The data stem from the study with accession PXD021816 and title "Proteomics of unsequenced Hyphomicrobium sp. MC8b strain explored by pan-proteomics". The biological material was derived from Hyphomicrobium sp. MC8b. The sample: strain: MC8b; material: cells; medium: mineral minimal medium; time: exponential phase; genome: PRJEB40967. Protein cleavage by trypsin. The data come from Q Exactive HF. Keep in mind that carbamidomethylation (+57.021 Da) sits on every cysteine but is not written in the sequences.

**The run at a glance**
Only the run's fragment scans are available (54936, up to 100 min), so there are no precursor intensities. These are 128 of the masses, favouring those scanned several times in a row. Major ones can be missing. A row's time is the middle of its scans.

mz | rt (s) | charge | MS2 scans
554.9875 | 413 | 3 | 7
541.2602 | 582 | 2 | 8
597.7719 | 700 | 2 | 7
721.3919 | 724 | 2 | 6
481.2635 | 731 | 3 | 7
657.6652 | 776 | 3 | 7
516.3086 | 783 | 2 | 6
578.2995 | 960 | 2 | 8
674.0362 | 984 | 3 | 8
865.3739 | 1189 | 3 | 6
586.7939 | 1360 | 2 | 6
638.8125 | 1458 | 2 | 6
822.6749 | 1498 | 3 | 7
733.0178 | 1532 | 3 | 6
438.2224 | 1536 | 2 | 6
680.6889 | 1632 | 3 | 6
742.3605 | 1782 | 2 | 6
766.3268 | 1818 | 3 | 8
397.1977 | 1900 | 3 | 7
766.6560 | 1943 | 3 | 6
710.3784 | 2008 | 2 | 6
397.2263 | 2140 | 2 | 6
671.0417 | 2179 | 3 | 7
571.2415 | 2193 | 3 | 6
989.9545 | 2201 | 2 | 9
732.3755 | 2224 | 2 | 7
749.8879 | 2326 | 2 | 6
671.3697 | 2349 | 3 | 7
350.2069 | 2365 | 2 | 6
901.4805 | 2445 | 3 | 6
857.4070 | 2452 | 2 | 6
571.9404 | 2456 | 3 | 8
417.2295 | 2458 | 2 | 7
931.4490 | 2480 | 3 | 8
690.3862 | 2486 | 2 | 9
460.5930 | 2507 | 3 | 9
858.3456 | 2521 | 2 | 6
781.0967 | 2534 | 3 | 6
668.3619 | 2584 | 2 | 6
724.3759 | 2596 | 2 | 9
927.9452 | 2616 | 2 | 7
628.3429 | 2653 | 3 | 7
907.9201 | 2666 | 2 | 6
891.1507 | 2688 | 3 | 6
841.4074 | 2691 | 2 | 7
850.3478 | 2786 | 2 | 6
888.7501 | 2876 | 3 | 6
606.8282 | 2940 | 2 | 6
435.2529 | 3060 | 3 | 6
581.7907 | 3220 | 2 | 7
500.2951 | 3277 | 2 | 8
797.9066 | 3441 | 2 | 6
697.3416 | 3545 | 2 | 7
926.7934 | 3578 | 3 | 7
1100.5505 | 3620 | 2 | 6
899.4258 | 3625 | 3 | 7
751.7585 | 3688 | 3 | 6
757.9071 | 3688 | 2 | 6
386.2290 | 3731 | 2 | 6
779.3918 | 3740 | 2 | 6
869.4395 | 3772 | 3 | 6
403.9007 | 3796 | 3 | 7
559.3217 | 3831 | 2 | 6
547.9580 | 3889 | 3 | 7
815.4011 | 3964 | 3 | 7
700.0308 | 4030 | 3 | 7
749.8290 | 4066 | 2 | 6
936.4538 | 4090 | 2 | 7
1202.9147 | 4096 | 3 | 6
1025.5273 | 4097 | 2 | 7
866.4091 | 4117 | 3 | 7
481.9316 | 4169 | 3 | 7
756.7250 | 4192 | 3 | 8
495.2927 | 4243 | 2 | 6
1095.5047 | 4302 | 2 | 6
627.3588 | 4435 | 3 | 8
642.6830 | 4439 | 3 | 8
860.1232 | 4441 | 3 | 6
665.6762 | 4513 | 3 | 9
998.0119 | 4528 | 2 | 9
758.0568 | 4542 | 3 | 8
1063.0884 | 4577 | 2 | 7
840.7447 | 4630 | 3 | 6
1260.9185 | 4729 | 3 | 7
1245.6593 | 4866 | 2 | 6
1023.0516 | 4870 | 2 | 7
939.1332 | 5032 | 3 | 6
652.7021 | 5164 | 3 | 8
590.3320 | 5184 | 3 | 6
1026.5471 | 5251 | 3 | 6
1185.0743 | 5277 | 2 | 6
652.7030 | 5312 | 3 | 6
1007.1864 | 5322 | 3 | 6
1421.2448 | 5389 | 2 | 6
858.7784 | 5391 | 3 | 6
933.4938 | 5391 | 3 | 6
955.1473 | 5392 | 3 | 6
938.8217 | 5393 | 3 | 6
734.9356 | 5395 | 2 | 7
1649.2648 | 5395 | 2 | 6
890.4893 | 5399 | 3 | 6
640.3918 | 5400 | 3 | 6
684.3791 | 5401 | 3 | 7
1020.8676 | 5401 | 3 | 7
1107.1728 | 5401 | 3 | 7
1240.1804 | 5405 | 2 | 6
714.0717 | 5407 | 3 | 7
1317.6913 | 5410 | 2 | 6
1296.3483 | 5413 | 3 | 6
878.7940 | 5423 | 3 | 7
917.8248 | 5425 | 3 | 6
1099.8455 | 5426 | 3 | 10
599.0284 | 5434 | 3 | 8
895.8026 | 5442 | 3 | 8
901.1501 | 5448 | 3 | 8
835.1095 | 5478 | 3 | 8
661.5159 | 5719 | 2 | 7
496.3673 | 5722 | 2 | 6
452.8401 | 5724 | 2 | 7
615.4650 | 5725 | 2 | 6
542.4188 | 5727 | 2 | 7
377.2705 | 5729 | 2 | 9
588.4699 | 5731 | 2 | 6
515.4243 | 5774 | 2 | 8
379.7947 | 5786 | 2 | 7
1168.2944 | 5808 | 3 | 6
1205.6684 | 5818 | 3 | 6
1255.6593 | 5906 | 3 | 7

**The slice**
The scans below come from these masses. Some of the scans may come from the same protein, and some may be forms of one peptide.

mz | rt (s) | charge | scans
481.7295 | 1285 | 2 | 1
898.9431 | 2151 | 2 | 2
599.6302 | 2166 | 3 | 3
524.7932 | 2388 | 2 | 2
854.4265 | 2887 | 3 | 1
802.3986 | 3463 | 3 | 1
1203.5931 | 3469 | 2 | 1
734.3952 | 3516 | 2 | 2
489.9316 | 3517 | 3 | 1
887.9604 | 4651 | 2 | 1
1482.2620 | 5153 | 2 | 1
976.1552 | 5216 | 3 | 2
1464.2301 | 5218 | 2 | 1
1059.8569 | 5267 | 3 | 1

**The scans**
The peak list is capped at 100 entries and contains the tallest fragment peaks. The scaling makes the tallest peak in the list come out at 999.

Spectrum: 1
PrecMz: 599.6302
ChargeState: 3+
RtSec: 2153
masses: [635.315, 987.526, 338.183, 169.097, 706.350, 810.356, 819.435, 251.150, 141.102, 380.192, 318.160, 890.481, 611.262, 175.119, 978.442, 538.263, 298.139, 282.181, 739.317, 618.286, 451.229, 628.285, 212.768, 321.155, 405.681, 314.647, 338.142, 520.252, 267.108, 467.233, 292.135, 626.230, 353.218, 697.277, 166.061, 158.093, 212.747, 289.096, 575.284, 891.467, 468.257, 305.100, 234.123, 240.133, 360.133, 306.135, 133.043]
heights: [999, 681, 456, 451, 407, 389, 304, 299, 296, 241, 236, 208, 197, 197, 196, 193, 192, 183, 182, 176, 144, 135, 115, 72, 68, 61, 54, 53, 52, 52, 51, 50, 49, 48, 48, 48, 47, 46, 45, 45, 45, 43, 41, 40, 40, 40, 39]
Identified fragments:
mz,ion
175.12,y1+
338.18,y2+
538.26,y4+
635.32,y5+
318.16,y5++
706.35,y6+
819.44,y7+
890.48,y8+
987.53,y9+
251.15,b2+
380.19,b3+
451.23,b4+
611.26,b5+
306.14,b5++
739.32,b6+
810.36,b7+
405.68,b7++
978.44,b9+
158.09,y1-NH3+
321.16,y2-NH3+
520.25,y4-H2O+
618.29,y5-NH3+
141.10,AP-CO internal
169.10,AP internal
240.13,APA internal
267.11,HE internal
282.18,PAL internal
289.10,CQ internal
298.14,PAE internal
353.22,APAL internal
360.13,ACQ internal
133.04,imm(C(cam))
Assignment: IHEACQAPALAPAEYR
Match probability: 99%
Protein: a variant or close relative of NYN domain-containing protein (SAMN04488557_2760, A0A1I7NQB1, Hyphomicrobium facile)

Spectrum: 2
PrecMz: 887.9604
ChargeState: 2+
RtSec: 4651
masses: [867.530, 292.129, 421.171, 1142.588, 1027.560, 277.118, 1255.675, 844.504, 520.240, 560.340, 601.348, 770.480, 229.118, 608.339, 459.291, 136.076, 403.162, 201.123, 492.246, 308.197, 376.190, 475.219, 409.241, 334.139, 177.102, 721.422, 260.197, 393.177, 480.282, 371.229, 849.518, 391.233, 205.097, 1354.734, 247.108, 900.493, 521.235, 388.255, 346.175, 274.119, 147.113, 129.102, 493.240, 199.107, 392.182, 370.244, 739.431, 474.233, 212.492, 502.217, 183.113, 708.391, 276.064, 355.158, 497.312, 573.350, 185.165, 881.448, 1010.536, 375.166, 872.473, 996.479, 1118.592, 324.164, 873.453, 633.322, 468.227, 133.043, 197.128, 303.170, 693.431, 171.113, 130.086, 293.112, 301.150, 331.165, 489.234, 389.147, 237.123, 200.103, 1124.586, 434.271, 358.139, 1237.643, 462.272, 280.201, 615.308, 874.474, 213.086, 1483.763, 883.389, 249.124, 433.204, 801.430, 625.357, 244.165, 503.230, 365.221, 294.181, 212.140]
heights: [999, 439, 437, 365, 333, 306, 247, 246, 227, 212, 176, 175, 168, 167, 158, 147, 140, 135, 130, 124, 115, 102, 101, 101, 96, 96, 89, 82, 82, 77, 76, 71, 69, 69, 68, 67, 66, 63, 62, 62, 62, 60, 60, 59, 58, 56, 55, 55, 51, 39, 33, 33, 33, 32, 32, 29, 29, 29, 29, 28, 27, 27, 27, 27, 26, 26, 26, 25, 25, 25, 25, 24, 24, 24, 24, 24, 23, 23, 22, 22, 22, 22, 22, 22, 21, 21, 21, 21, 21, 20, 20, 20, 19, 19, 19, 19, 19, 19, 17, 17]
Identified fragments:
mz,ion
147.11,y1+
260.20,y2+
388.26,y3+
459.29,y4+
560.34,y5+
770.48,y7+
867.53,y8+
434.27,y8++
1027.56,y9+
1142.59,y10+
1255.68,y11+
1354.73,y12+
292.13,b3+
421.17,b4+
520.24,b5+
633.32,b6+
129.10,y1-H2O+
130.09,y1-NH3+
370.24,y3-H2O+
371.23,y3-NH3+
849.52,y8-H2O+
1010.54,y9-NH3+
1124.59,y10-H2O+
274.12,b3-H2O+
403.16,b4-H2O+
615.31,b6-H2O+
393.18,a4+
492.25,a5+
177.10,GF-CO internal
200.10,AQ internal
201.12,EV-CO internal
205.10,GF internal
229.12,EV internal
249.12,FE-CO internal
276.06,DC internal
277.12,FE internal
301.15,TAQ internal
308.20,PPL internal
334.14,GFE internal
389.15,IDC internal
468.23,CPPL internal
480.28,PPLTA internal
608.34,PPLTAQ internal
133.04,imm(C(cam))
Assignment: SGFEVIDCPPLTAQLK
Match probability: 99%
Protein: NYN domain-containing protein (SAMN04488557_2760, A0A1I7NQB1, Hyphomicrobium facile)

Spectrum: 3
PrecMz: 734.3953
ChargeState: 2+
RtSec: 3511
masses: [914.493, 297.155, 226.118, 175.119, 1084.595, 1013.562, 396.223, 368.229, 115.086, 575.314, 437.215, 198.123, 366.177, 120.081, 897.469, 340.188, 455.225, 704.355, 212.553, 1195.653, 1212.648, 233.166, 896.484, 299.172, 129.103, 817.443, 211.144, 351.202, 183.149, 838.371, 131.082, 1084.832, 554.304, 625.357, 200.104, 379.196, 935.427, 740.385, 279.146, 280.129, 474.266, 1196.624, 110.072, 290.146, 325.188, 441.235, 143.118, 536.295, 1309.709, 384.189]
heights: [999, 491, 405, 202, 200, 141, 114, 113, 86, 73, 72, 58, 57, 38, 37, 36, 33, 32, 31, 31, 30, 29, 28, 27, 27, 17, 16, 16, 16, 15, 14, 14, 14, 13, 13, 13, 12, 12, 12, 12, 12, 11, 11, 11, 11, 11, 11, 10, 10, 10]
Identified fragments:
mz,ion
175.12,y1+
290.15,y2+
474.27,y4+
575.31,y5+
704.36,y6+
817.44,y7+
914.49,y8+
1013.56,y9+
1084.60,y10+
1212.65,y11+
1309.71,y12+
384.19,b4+
455.23,b5+
896.48,y8-H2O+
897.47,y8-NH3+
366.18,b4-H2O+
437.22,b5-H2O+
131.08,a2+
183.15,PL-CO internal
198.12,PQ-CO internal
200.10,QA internal
211.14,PL internal
226.12,PQ internal
297.16,APQ internal
299.17,QAV internal
340.19,PLE internal
396.22,PQAV internal
441.24,PLET internal
625.36,PLETLA internal
Assignment: SAPQAVPLETLADR
Match probability: 99%
Protein: a variant or close relative of NYN domain-containing protein (SAMN04488557_2760, A0A1I7NQB1, Hyphomicrobium facile)

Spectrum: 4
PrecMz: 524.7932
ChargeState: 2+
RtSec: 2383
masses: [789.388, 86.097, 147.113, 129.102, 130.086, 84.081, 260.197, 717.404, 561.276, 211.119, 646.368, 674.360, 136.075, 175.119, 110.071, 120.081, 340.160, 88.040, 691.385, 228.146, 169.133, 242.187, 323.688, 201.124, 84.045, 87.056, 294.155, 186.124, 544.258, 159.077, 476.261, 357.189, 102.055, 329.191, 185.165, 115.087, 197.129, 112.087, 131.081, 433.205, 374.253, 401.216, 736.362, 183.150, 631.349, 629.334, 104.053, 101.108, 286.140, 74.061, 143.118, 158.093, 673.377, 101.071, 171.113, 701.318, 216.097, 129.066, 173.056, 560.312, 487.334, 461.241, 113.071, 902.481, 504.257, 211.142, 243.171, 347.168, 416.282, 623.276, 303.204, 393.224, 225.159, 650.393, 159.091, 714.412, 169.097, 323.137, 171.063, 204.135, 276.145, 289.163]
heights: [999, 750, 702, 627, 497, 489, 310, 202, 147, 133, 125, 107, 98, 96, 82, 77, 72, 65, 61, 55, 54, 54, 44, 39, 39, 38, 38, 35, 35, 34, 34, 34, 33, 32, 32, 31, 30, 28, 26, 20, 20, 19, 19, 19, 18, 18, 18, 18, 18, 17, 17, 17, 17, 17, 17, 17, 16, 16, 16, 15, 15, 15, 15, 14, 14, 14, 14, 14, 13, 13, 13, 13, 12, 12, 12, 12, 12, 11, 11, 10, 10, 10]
Identified fragments:
mz,ion
147.11,y1+
260.20,y2+
228.15,b2+
357.19,b3+
504.26,b4+
561.28,b5+
674.36,b6+
789.39,b7+
902.48,b8+
129.10,y1-H2O+
130.09,y1-NH3+
242.19,y2-H2O+
243.17,y2-NH3+
211.12,b2-NH3+
340.16,b3-NH3+
544.26,b5-NH3+
329.19,a3+
476.26,a4+
646.37,a6+
143.12,GL-CO internal
171.11,GL internal
286.14,GLD internal
433.21,FGLD internal
84.05,imm(E-H2O)
84.08,imm(K-NH3)
86.10,imm(L/I)
88.04,imm(D)
101.11,imm(K)
102.06,imm(E)
112.09,imm(R-NH3)
120.08,imm(F)
Assignment: AREFGLDIK
Match probability: 99%
Protein: NYN domain-containing protein (SAMN04488557_2760, A0A1I7NQB1, Hyphomicrobium facile)
Likely co-fragmented peptide: GVHVVTVNDYLAKR (3+), giving y1+ 175.12, b3+ 294.16, y3+ 374.25, b4+ 393.22, y4+ 487.33

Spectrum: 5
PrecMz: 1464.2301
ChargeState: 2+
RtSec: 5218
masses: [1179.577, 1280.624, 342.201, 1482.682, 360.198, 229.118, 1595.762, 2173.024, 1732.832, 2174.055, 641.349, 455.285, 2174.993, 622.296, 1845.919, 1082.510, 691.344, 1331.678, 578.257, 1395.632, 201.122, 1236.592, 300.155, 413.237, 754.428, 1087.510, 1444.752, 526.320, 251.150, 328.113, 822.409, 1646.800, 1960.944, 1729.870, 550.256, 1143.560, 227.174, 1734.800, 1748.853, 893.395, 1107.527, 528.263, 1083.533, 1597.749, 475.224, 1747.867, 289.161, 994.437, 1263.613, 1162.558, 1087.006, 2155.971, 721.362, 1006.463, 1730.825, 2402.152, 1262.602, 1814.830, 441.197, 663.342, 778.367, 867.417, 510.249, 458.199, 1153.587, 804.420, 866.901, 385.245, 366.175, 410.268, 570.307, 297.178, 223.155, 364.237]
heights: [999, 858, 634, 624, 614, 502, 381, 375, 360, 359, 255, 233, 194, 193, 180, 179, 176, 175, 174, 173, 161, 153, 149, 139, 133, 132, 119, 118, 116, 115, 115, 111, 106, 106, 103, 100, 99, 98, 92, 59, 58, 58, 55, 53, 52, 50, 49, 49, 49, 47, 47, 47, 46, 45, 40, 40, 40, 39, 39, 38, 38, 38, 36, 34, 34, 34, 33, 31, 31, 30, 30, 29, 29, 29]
Identified fragments:
mz,ion
289.16,y2+
360.20,y3+
475.22,y4+
622.30,y5+
721.36,y6+
822.41,y7+
1082.51,y9+
1179.58,y10+
1280.62,y11+
1395.63,y12+
1482.68,y13+
1595.76,y14+
1732.83,y15+
866.90,y15++
1845.92,y16+
1960.94,y17+
2173.02,y19+
1087.01,y19++
1143.56,y20++
1236.59,y22++
229.12,b2+
342.20,b3+
455.29,b4+
526.32,b5+
641.35,b6+
754.43,b7+
1331.68,b12+
1444.75,b13+
1646.80,b15+
1747.87,b16+
458.20,y4-NH3+
1162.56,y10-NH3+
1262.60,y11-H2O+
1263.61,y11-NH3+
2155.97,y19-NH3+
1729.87,b16-H2O+
201.12,a2+
223.16,IH-CO internal
227.17,LL internal
251.15,IH internal
300.16,LAD internal
328.11,PDD internal
366.18,DIH internal
413.24,LLAD internal
441.20,DLPD internal
578.26,PDDIH internal
1087.51,y19++ isotope
Assignment: DLLLADLPDDIHLSDTPPYTVFDANR picked at isotope +1
Match probability: 99%
Protein: a variant or close relative of NYN domain-containing protein (SAMN04488557_2760, A0A1I7NQB1, Hyphomicrobium facile)

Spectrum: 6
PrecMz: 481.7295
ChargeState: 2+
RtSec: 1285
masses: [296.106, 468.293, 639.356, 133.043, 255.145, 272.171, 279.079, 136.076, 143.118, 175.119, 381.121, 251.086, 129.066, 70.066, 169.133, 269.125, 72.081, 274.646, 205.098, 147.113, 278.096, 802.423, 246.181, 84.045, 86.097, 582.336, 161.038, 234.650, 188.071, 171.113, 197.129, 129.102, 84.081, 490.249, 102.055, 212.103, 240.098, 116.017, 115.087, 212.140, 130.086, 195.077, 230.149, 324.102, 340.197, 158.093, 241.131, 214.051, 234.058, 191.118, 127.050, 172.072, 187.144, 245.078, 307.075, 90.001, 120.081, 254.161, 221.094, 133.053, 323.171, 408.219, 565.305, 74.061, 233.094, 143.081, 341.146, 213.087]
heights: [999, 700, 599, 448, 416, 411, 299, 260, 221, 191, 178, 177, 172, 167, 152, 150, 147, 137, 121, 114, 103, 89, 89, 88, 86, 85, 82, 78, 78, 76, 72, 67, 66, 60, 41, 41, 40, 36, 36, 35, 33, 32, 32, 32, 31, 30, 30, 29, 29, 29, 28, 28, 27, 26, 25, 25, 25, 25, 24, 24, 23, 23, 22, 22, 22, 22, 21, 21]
Identified fragments:
mz,ion
175.12,y1+
272.17,y2+
468.29,y4+
234.65,y4++
582.34,y5+
639.36,y6+
802.42,y7+
324.10,b2+
381.12,b3+
158.09,y1-NH3+
254.16,y2-H2O+
255.15,y2-NH3+
565.31,y5-NH3+
133.04,a1+
296.11,a2+
169.13,PV-CO internal
172.07,GN internal
197.13,PV internal
212.10,NP internal
221.09,YG internal
269.13,GNP internal
70.07,imm(P)
72.08,imm(V)
136.08,imm(Y)
Assignment: CYGNPVPR
Match probability: 99%
Protein: NYN domain-containing protein (SAMN04488557_2760, A0A1I7NQB1, Hyphomicrobium facile)

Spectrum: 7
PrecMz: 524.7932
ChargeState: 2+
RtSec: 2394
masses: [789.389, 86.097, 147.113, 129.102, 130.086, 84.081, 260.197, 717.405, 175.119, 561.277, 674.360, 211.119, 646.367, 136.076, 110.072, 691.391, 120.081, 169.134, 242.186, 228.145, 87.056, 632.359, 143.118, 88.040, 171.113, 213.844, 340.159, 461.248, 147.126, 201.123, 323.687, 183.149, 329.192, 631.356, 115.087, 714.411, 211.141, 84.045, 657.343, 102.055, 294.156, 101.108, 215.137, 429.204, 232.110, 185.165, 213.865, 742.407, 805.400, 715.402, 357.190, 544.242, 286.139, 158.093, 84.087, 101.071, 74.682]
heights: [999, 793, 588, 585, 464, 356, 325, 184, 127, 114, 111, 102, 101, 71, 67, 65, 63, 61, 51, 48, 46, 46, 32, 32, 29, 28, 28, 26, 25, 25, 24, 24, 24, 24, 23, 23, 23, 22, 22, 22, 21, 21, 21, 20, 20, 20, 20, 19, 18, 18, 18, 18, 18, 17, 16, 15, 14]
Same precursor as scan 4 and at about the same time. Recurring here: that scan's b2+, b3+, b5+, b6+, b7+, y1+ and y2+.
Identified fragments:
mz,ion
147.11,y1+
260.20,y2+
228.15,b2+
357.19,b3+
561.28,b5+
674.36,b6+
789.39,b7+
129.10,y1-H2O+
130.09,y1-NH3+
242.19,y2-H2O+
211.12,b2-NH3+
340.16,b3-NH3+
329.19,a3+
646.37,a6+
143.12,GL-CO internal
171.11,GL internal
286.14,GLD internal
84.05,imm(E-H2O)
84.08,imm(K-NH3)
86.10,imm(L/I)
88.04,imm(D)
101.11,imm(K)
102.06,imm(E)
120.08,imm(F)
Assignment: AREFGLDIK
Match probability: 98%
Protein: NYN domain-containing protein (SAMN04488557_2760, A0A1I7NQB1, Hyphomicrobium facile)

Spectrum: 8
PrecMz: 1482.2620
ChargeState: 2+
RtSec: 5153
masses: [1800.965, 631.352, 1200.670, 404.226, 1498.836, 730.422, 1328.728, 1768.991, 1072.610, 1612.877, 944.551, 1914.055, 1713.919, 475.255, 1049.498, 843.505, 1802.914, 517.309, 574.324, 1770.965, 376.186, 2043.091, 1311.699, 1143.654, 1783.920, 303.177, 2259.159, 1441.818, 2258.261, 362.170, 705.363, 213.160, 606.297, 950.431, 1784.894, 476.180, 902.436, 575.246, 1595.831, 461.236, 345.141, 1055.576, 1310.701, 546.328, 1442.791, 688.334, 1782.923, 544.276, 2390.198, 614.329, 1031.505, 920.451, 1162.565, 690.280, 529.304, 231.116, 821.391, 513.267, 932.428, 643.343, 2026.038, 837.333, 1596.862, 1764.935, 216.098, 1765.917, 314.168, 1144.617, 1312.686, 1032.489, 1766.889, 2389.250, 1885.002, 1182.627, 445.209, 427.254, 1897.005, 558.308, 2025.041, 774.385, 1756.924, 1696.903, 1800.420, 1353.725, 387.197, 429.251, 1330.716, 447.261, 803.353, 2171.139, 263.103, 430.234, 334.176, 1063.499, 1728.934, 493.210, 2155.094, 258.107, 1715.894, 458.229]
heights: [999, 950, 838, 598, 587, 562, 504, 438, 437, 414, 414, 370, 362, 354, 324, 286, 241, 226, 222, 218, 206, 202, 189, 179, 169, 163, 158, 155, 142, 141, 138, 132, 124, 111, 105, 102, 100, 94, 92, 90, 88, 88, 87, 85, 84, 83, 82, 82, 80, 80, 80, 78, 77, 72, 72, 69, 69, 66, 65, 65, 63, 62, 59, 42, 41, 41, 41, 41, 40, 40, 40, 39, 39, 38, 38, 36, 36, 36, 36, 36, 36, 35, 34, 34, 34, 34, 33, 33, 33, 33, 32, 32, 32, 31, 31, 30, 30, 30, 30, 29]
Identified fragments:
mz,ion
303.18,y2+
404.23,y3+
517.31,y4+
631.35,y5+
730.42,y6+
843.51,y7+
944.55,y8+
1072.61,y9+
1143.65,y10+
1200.67,y11+
1328.73,y12+
1441.82,y13+
1498.84,y14+
1612.88,y15+
1800.97,y17+
1914.06,y18+
2043.09,y19+
2171.14,y20+
213.16,b2+
475.26,b4+
574.32,b5+
705.36,b6+
920.45,b8+
1049.50,b9+
387.20,y3-NH3+
614.33,y5-NH3+
1055.58,y9-NH3+
1311.70,y12-NH3+
1783.92,y17-NH3+
1897.01,y18-NH3+
774.39,b7-H2O+
902.44,b8-H2O+
447.26,a4+
546.33,a5+
216.10,SQ internal
231.12,VM internal
258.11,QE internal
263.10,FD internal
345.14,SQE internal
362.17,FDV internal
376.19,LFD internal
476.18,MSQE internal
493.21,FDVM internal
Assignment: VLFDVMSQEITSNGLQGAQTLVNITQR picked at isotope +1
Match probability: 80%
Competing matches: VLFDVMSQEISTNGLQGAQTLVNITQR picked at isotope +1 (10%)
Protein: NYN domain-containing protein (SAMN04488557_2760, A0A1I7NQB1, Hyphomicrobium facile), if the peptide is right

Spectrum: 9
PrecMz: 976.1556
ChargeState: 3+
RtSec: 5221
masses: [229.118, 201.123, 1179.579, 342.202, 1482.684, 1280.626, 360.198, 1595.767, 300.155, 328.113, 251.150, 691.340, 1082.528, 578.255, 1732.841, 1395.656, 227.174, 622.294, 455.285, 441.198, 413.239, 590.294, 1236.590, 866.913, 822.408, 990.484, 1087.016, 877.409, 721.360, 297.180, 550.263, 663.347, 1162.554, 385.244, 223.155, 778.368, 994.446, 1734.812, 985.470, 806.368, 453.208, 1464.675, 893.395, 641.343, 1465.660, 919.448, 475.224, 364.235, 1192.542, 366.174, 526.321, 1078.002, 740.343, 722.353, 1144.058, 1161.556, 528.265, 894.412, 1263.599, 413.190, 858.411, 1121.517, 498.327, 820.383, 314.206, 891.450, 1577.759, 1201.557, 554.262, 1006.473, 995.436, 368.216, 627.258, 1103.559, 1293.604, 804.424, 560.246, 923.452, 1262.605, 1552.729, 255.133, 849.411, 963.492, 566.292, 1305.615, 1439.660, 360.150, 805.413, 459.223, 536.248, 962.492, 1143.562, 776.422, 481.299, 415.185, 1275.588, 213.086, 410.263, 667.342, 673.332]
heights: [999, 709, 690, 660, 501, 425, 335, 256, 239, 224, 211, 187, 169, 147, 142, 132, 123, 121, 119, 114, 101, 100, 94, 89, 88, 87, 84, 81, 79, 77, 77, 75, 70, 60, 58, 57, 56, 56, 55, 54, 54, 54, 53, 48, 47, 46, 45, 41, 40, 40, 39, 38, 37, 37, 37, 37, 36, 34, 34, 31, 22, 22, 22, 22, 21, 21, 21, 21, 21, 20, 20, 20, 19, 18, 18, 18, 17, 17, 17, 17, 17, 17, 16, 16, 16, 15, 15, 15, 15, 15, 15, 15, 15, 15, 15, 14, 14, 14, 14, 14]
Identified fragments:
mz,ion
360.20,y3+
475.22,y4+
622.29,y5+
721.36,y6+
822.41,y7+
985.47,y8+
1082.53,y9+
1179.58,y10+
590.29,y10++
1280.63,y11+
1395.66,y12+
1482.68,y13+
1595.77,y14+
1732.84,y15+
866.91,y15++
923.45,y16++
1087.02,y19++
1143.56,y20++
1236.59,y22++
229.12,b2+
342.20,b3+
455.29,b4+
526.32,b5+
641.34,b6+
1103.56,b20++
1161.56,y10-H2O+
1162.55,y10-NH3+
1262.61,y11-H2O+
1263.60,y11-NH3+
1464.68,y13-H2O+
1465.66,y13-NH3+
1577.76,y14-H2O+
858.41,y15-NH3++
1078.00,y19-H2O++
1192.54,y21-NH3++
962.49,b18-H2O++
1144.06,b21-H2O++
201.12,a2+
314.21,a3+
498.33,a5+
213.09,PD internal
223.16,IH-CO internal
227.17,LL internal
251.15,IH internal
300.16,LAD internal
328.11,PDD internal
364.24,IHL internal
366.17,DIH internal
413.24,LLAD internal
441.20,DLPD internal
453.21,HLSD internal
459.22,TPPY internal
578.26,PDDIH internal
691.34,PDDIHL internal
Assignment: DLLLADLPDDIHLSDTPPYTVFDANR
Match probability: 99%
Protein: a variant or close relative of NYN domain-containing protein (SAMN04488557_2760, A0A1I7NQB1, Hyphomicrobium facile)

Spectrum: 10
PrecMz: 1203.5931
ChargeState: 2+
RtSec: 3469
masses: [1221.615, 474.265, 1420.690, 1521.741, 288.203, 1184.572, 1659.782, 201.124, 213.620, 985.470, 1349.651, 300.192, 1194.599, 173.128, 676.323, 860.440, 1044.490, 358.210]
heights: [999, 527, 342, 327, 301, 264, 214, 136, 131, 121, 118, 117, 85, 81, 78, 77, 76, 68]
Identified fragments:
mz,ion
288.20,y2+
474.27,y4+
676.32,y6+
860.44,y8+
1221.62,y11+
1349.65,y12+
1420.69,y13+
1521.74,y14+
201.12,b2+
300.19,b3+
985.47,b9+
1184.57,b11+
1044.49,y19-H2O++
173.13,a2+
1194.60,parent-NH3++
Assignment: TVVFANDHTAQPYTAISDGEIR picked at isotope +1
Match probability: 90%
Protein: NYN domain-containing protein (SAMN04488557_2760, A0A1I7NQB1, Hyphomicrobium facile)

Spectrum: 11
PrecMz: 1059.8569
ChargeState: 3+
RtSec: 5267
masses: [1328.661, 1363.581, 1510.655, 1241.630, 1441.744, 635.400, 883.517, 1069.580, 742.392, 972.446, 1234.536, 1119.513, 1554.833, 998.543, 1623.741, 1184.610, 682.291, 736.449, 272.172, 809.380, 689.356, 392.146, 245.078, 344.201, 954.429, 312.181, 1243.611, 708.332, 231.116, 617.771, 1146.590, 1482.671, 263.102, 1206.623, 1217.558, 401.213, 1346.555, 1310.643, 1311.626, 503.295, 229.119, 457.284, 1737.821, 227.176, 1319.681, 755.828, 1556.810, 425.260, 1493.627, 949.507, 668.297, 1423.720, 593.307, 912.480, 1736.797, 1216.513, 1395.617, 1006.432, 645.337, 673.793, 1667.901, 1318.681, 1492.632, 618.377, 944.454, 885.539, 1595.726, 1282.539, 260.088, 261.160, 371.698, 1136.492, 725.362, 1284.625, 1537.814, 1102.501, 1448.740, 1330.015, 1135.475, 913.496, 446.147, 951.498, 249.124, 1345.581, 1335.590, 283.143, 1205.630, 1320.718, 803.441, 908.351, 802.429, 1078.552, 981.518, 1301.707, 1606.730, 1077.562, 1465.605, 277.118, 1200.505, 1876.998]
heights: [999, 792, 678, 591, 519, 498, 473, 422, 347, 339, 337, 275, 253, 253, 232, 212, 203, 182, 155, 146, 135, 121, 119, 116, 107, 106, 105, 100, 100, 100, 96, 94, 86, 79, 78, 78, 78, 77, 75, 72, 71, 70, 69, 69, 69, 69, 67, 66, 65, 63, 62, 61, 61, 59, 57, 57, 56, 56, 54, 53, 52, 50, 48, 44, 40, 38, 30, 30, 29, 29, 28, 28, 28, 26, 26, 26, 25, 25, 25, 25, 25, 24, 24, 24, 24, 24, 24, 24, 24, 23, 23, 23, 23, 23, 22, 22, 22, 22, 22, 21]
Identified fragments:
mz,ion
312.18,y2+
425.26,y3+
635.40,y5+
736.45,y6+
883.52,y7+
998.54,y8+
1069.58,y9+
1184.61,y10+
1241.63,y11+
1328.66,y12+
1441.74,y13+
1554.83,y14+
1667.90,y15+
229.12,b2+
593.31,b5+
708.33,b6+
809.38,b7+
972.45,b8+
1119.51,b9+
1234.54,b10+
617.77,b10++
1363.58,b11+
682.29,b11++
1510.66,b12+
755.83,b12++
1623.74,b13+
261.16,y4-NH3++
618.38,y5-NH3+
981.52,y8-NH3+
1310.64,y12-H2O+
1311.63,y12-NH3+
1423.72,y13-H2O+
1537.81,y14-NH3+
1284.63,y22-NH3++
954.43,b8-H2O+
1345.58,b11-H2O+
1346.56,b11-NH3+
1492.63,b12-H2O+
1493.63,b12-NH3+
944.45,a8+
1335.59,a11+
227.18,IL internal
245.08,DE internal
249.12,FT internal
260.09,SGD internal
263.10,FD internal
277.12,EF internal
392.15,FDE internal
Assignment: DILNHDTYFDEFIILSGDADFTPLLHR
Match probability: 99%
Protein: NYN domain-containing protein (SAMN04488557_2760, A0A1I7NQB1, Hyphomicrobium facile)

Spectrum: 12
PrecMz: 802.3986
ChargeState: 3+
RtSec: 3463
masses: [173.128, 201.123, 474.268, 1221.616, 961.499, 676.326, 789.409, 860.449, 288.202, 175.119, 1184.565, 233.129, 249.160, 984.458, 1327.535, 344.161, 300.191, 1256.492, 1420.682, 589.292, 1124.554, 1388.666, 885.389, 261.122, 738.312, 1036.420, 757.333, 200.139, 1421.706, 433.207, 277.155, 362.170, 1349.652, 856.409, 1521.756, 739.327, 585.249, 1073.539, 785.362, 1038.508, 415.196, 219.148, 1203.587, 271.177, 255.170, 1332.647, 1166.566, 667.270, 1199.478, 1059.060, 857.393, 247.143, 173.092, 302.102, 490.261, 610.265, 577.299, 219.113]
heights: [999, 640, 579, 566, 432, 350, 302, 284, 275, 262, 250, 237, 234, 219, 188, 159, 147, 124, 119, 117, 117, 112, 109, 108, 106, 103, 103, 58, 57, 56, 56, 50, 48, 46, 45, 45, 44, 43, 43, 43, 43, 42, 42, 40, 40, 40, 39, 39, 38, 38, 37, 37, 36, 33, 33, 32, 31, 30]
Identified fragments:
mz,ion
175.12,y1+
288.20,y2+
474.27,y4+
589.29,y5+
676.33,y6+
789.41,y7+
860.45,y8+
961.50,y9+
1124.55,y10+
1221.62,y11+
1349.65,y12+
1420.68,y13+
1521.76,y14+
201.12,b2+
300.19,b3+
1184.57,b11+
271.18,y2-NH3+
1203.59,y11-H2O+
1332.65,y12-NH3+
1038.51,b10-H2O+
1166.57,b11-H2O+
856.41,b16-H2O++
173.13,a2+
173.09,TA internal
219.11,FA internal
219.15,VF-CO internal
233.13,PY-CO internal
247.14,VF internal
261.12,PY internal
344.16,PYT-H2O internal
362.17,PYT internal
433.21,PYTA internal
Assignment: TVVFANDHTAQPYTAISDGEIR
Match probability: 99%
Protein: NYN domain-containing protein (SAMN04488557_2760, A0A1I7NQB1, Hyphomicrobium facile)

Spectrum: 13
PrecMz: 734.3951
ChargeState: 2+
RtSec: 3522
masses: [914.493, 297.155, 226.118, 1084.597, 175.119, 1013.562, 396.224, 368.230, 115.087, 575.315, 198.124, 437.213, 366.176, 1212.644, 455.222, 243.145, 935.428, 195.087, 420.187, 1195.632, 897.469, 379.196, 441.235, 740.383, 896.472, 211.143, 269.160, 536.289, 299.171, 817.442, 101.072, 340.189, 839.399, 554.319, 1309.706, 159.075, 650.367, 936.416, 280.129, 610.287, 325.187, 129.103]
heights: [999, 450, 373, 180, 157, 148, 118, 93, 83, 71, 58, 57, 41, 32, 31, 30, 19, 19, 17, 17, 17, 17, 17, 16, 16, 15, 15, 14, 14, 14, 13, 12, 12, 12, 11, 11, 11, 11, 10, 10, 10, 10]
The same precursor as scan 3 and at about the same time. The peaks in common include scan 3's y1+, y5+, y7+, y8+, y9+, y10+, y11+ and y12+.
Identified fragments:
mz,ion
175.12,y1+
575.32,y5+
817.44,y7+
914.49,y8+
1013.56,y9+
1084.60,y10+
1212.64,y11+
1309.71,y12+
159.08,b2+
455.22,b5+
896.47,y8-H2O+
897.47,y8-NH3+
1195.63,y11-NH3+
366.18,b4-H2O+
437.21,b5-H2O+
536.29,b6-H2O+
198.12,PQ-CO internal
211.14,PL internal
226.12,PQ internal
297.16,APQ internal
299.17,QAV internal
396.22,PQAV internal
441.24,PLET internal
554.32,PLETL internal
101.07,imm(Q)
Assignment: SAPQAVPLETLADR
Match probability: 99%
Protein: a variant or close relative of NYN domain-containing protein (SAMN04488557_2760, A0A1I7NQB1, Hyphomicrobium facile)

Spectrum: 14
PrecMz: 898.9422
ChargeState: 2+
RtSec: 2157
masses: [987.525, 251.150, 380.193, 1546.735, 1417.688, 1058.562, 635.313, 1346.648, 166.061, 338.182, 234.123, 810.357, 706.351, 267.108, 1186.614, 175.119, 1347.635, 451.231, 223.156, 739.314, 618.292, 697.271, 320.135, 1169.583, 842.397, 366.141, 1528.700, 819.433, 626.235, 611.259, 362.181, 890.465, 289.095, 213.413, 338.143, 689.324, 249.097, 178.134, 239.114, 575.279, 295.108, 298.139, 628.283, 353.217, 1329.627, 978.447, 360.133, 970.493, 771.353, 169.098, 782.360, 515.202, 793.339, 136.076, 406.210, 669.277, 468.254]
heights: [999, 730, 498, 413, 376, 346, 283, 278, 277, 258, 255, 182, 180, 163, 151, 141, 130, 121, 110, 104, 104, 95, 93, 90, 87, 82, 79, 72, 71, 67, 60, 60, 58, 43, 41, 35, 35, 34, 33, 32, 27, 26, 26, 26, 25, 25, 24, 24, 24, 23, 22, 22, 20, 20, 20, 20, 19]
Same neutral mass as scan 1, in a different charge state and at about the same time. The peaks in common include scan 1's b9+, y1+, y2+, y5+, y6+, y7+, y8+ and y9+.
Identified fragments:
mz,ion
175.12,y1+
338.18,y2+
635.31,y5+
706.35,y6+
819.43,y7+
890.47,y8+
987.53,y9+
1058.56,y10+
1186.61,y11+
1346.65,y12+
1417.69,y13+
1546.74,y14+
842.40,y15++
251.15,b2+
380.19,b3+
451.23,b4+
611.26,b5+
739.31,b6+
810.36,b7+
978.45,b9+
618.29,y5-NH3+
689.32,y6-NH3+
970.49,y9-NH3+
1169.58,y11-NH3+
1329.63,y12-NH3+
362.18,b3-H2O+
223.16,a2+
782.36,a7+
169.10,AP internal
239.11,HE-CO internal
249.10,HE-H2O internal
267.11,HE internal
289.10,CQ internal
298.14,PAE internal
320.14,HEA-H2O internal
338.14,HEA internal
353.22,APAL internal
360.13,ACQ internal
136.08,imm(Y)
Assignment: IHEACQAPALAPAEYR
Match probability: 99%
Protein: a variant or close relative of NYN domain-containing protein (SAMN04488557_2760, A0A1I7NQB1, Hyphomicrobium facile)

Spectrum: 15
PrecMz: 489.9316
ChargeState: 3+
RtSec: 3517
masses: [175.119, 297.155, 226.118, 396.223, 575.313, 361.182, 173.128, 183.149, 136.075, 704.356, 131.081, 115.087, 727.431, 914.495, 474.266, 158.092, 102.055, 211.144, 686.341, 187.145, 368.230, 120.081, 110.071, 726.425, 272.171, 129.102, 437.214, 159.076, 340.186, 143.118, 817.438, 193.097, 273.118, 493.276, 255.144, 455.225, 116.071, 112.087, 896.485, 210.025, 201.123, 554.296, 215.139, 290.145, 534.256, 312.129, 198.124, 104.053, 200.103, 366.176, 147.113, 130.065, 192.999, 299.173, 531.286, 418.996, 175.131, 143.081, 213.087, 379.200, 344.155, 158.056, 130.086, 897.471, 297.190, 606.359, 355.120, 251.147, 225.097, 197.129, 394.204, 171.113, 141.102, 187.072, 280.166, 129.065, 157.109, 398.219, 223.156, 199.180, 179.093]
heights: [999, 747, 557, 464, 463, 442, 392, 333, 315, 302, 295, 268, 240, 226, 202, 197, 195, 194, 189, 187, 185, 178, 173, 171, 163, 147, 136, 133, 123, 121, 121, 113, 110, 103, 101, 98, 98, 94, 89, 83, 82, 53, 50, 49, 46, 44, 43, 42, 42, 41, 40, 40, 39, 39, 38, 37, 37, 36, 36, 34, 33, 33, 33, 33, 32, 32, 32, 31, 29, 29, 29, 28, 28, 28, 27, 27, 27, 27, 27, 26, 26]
The same neutral mass as scan 13, at another charge and at about the same time. Shared peaks include that scan's b2+, b5+, y1+, y5+, y7+ and y8+.
Identified fragments:
mz,ion
175.12,y1+
290.15,y2+
361.18,y3+
474.27,y4+
575.31,y5+
704.36,y6+
817.44,y7+
914.50,y8+
159.08,b2+
455.23,b5+
554.30,b6+
157.11,y1-H2O+
158.09,y1-NH3+
273.12,y2-NH3+
344.16,y3-NH3+
686.34,y6-H2O+
896.49,y8-H2O+
897.47,y8-NH3+
366.18,b4-H2O+
437.21,b5-H2O+
131.08,a2+
297.16,APQ internal
299.17,QAV internal
340.19,PLE internal
396.22,PQAV internal
493.28,PQAVP internal
606.36,PQAVPL internal
102.06,imm(E)
112.09,imm(R-NH3)
Assignment: SAPQAVPLETLADR
Match probability: 99%
Protein: a variant or close relative of NYN domain-containing protein (SAMN04488557_2760, A0A1I7NQB1, Hyphomicrobium facile)

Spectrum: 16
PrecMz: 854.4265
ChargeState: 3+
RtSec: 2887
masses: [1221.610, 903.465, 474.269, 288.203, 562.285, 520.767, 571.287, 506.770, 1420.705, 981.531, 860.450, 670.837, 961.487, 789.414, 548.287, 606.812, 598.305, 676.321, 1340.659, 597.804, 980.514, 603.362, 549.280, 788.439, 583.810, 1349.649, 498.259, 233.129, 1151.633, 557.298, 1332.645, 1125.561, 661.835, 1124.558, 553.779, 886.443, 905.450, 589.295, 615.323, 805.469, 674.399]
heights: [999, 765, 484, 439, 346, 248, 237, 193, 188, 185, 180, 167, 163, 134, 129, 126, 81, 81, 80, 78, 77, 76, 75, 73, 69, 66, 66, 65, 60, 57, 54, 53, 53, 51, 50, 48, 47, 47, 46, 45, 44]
Compared with scan 12, the neutral mass is about 156.08 Da heavier. Recurring here: scan 12's y6+, y7+, y8+, y9+, y10+, y11+, y12+ and y13+. Shifted by that mass: that scan's b11+ to 1340.66 (b12+ here).
Identified fragments:
mz,ion
288.20,y2+
474.27,y4+
589.30,y5+
676.32,y6+
789.41,y7+
860.45,y8+
961.49,y9+
1124.56,y10+
1221.61,y11+
1349.65,y12+
1420.71,y13+
603.36,b5+
674.40,b6+
788.44,b7+
903.47,b8+
520.77,b9++
571.29,b10++
606.81,b11++
1340.66,b12+
670.84,b12++
553.78,y10-H2O++
1332.65,y12-NH3+
886.44,b8-NH3+
562.29,b10-H2O++
597.80,b11-H2O++
598.31,b11-NH3++
661.84,b12-H2O++
1125.56,y10+ isotope
Assignment: RTVVFANDHTAQPYTAISDGEIR
Match probability: 99%
Protein: NYN domain-containing protein (SAMN04488557_2760, A0A1I7NQB1, Hyphomicrobium facile)

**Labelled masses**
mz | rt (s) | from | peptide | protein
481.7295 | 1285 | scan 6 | CYGNPVPR | NYN domain-containing protein (A0A1I7NQB1)
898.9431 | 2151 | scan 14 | IHEACQAPALAPAEYR | a variant or close relative of NYN domain-containing protein (A0A1I7NQB1)
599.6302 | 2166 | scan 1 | IHEACQAPALAPAEYR | a variant or close relative of NYN domain-containing protein (A0A1I7NQB1)
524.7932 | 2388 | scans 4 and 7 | AREFGLDIK | NYN domain-containing protein (A0A1I7NQB1)
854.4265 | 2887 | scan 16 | RTVVFANDHTAQPYTAISDGEIR | NYN domain-containing protein (A0A1I7NQB1)
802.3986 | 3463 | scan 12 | TVVFANDHTAQPYTAISDGEIR | NYN domain-containing protein (A0A1I7NQB1)
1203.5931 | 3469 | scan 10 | TVVFANDHTAQPYTAISDGEIR picked at isotope +1 | NYN domain-containing protein (A0A1I7NQB1)
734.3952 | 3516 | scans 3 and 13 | SAPQAVPLETLADR | a variant or close relative of NYN domain-containing protein (A0A1I7NQB1)
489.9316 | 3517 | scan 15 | SAPQAVPLETLADR | a variant or close relative of NYN domain-containing protein (A0A1I7NQB1)
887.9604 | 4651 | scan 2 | SGFEVIDCPPLTAQLK | NYN domain-containing protein (A0A1I7NQB1)
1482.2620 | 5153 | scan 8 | VLFDVMSQEITSNGLQGAQTLVNITQR picked at isotope +1 (uncertain) | NYN domain-containing protein (A0A1I7NQB1), if the peptide is right
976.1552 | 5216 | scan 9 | DLLLADLPDDIHLSDTPPYTVFDANR | a variant or close relative of NYN domain-containing protein (A0A1I7NQB1)
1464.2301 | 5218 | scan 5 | DLLLADLPDDIHLSDTPPYTVFDANR picked at isotope +1 | a variant or close relative of NYN domain-containing protein (A0A1I7NQB1)
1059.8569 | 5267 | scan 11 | DILNHDTYFDEFIILSGDADFTPLLHR | NYN domain-containing protein (A0A1I7NQB1)

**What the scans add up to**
- Scans 1, 2, 3, 4, 5, 6, 7, 9, 10, 11, 12, 13, 14, 15 and 16: 9 peptides of NYN domain-containing protein (SAMN04488557_2760, A0A1I7NQB1, Hyphomicrobium facile) or of its close relatives. Scan 8 may belong here too.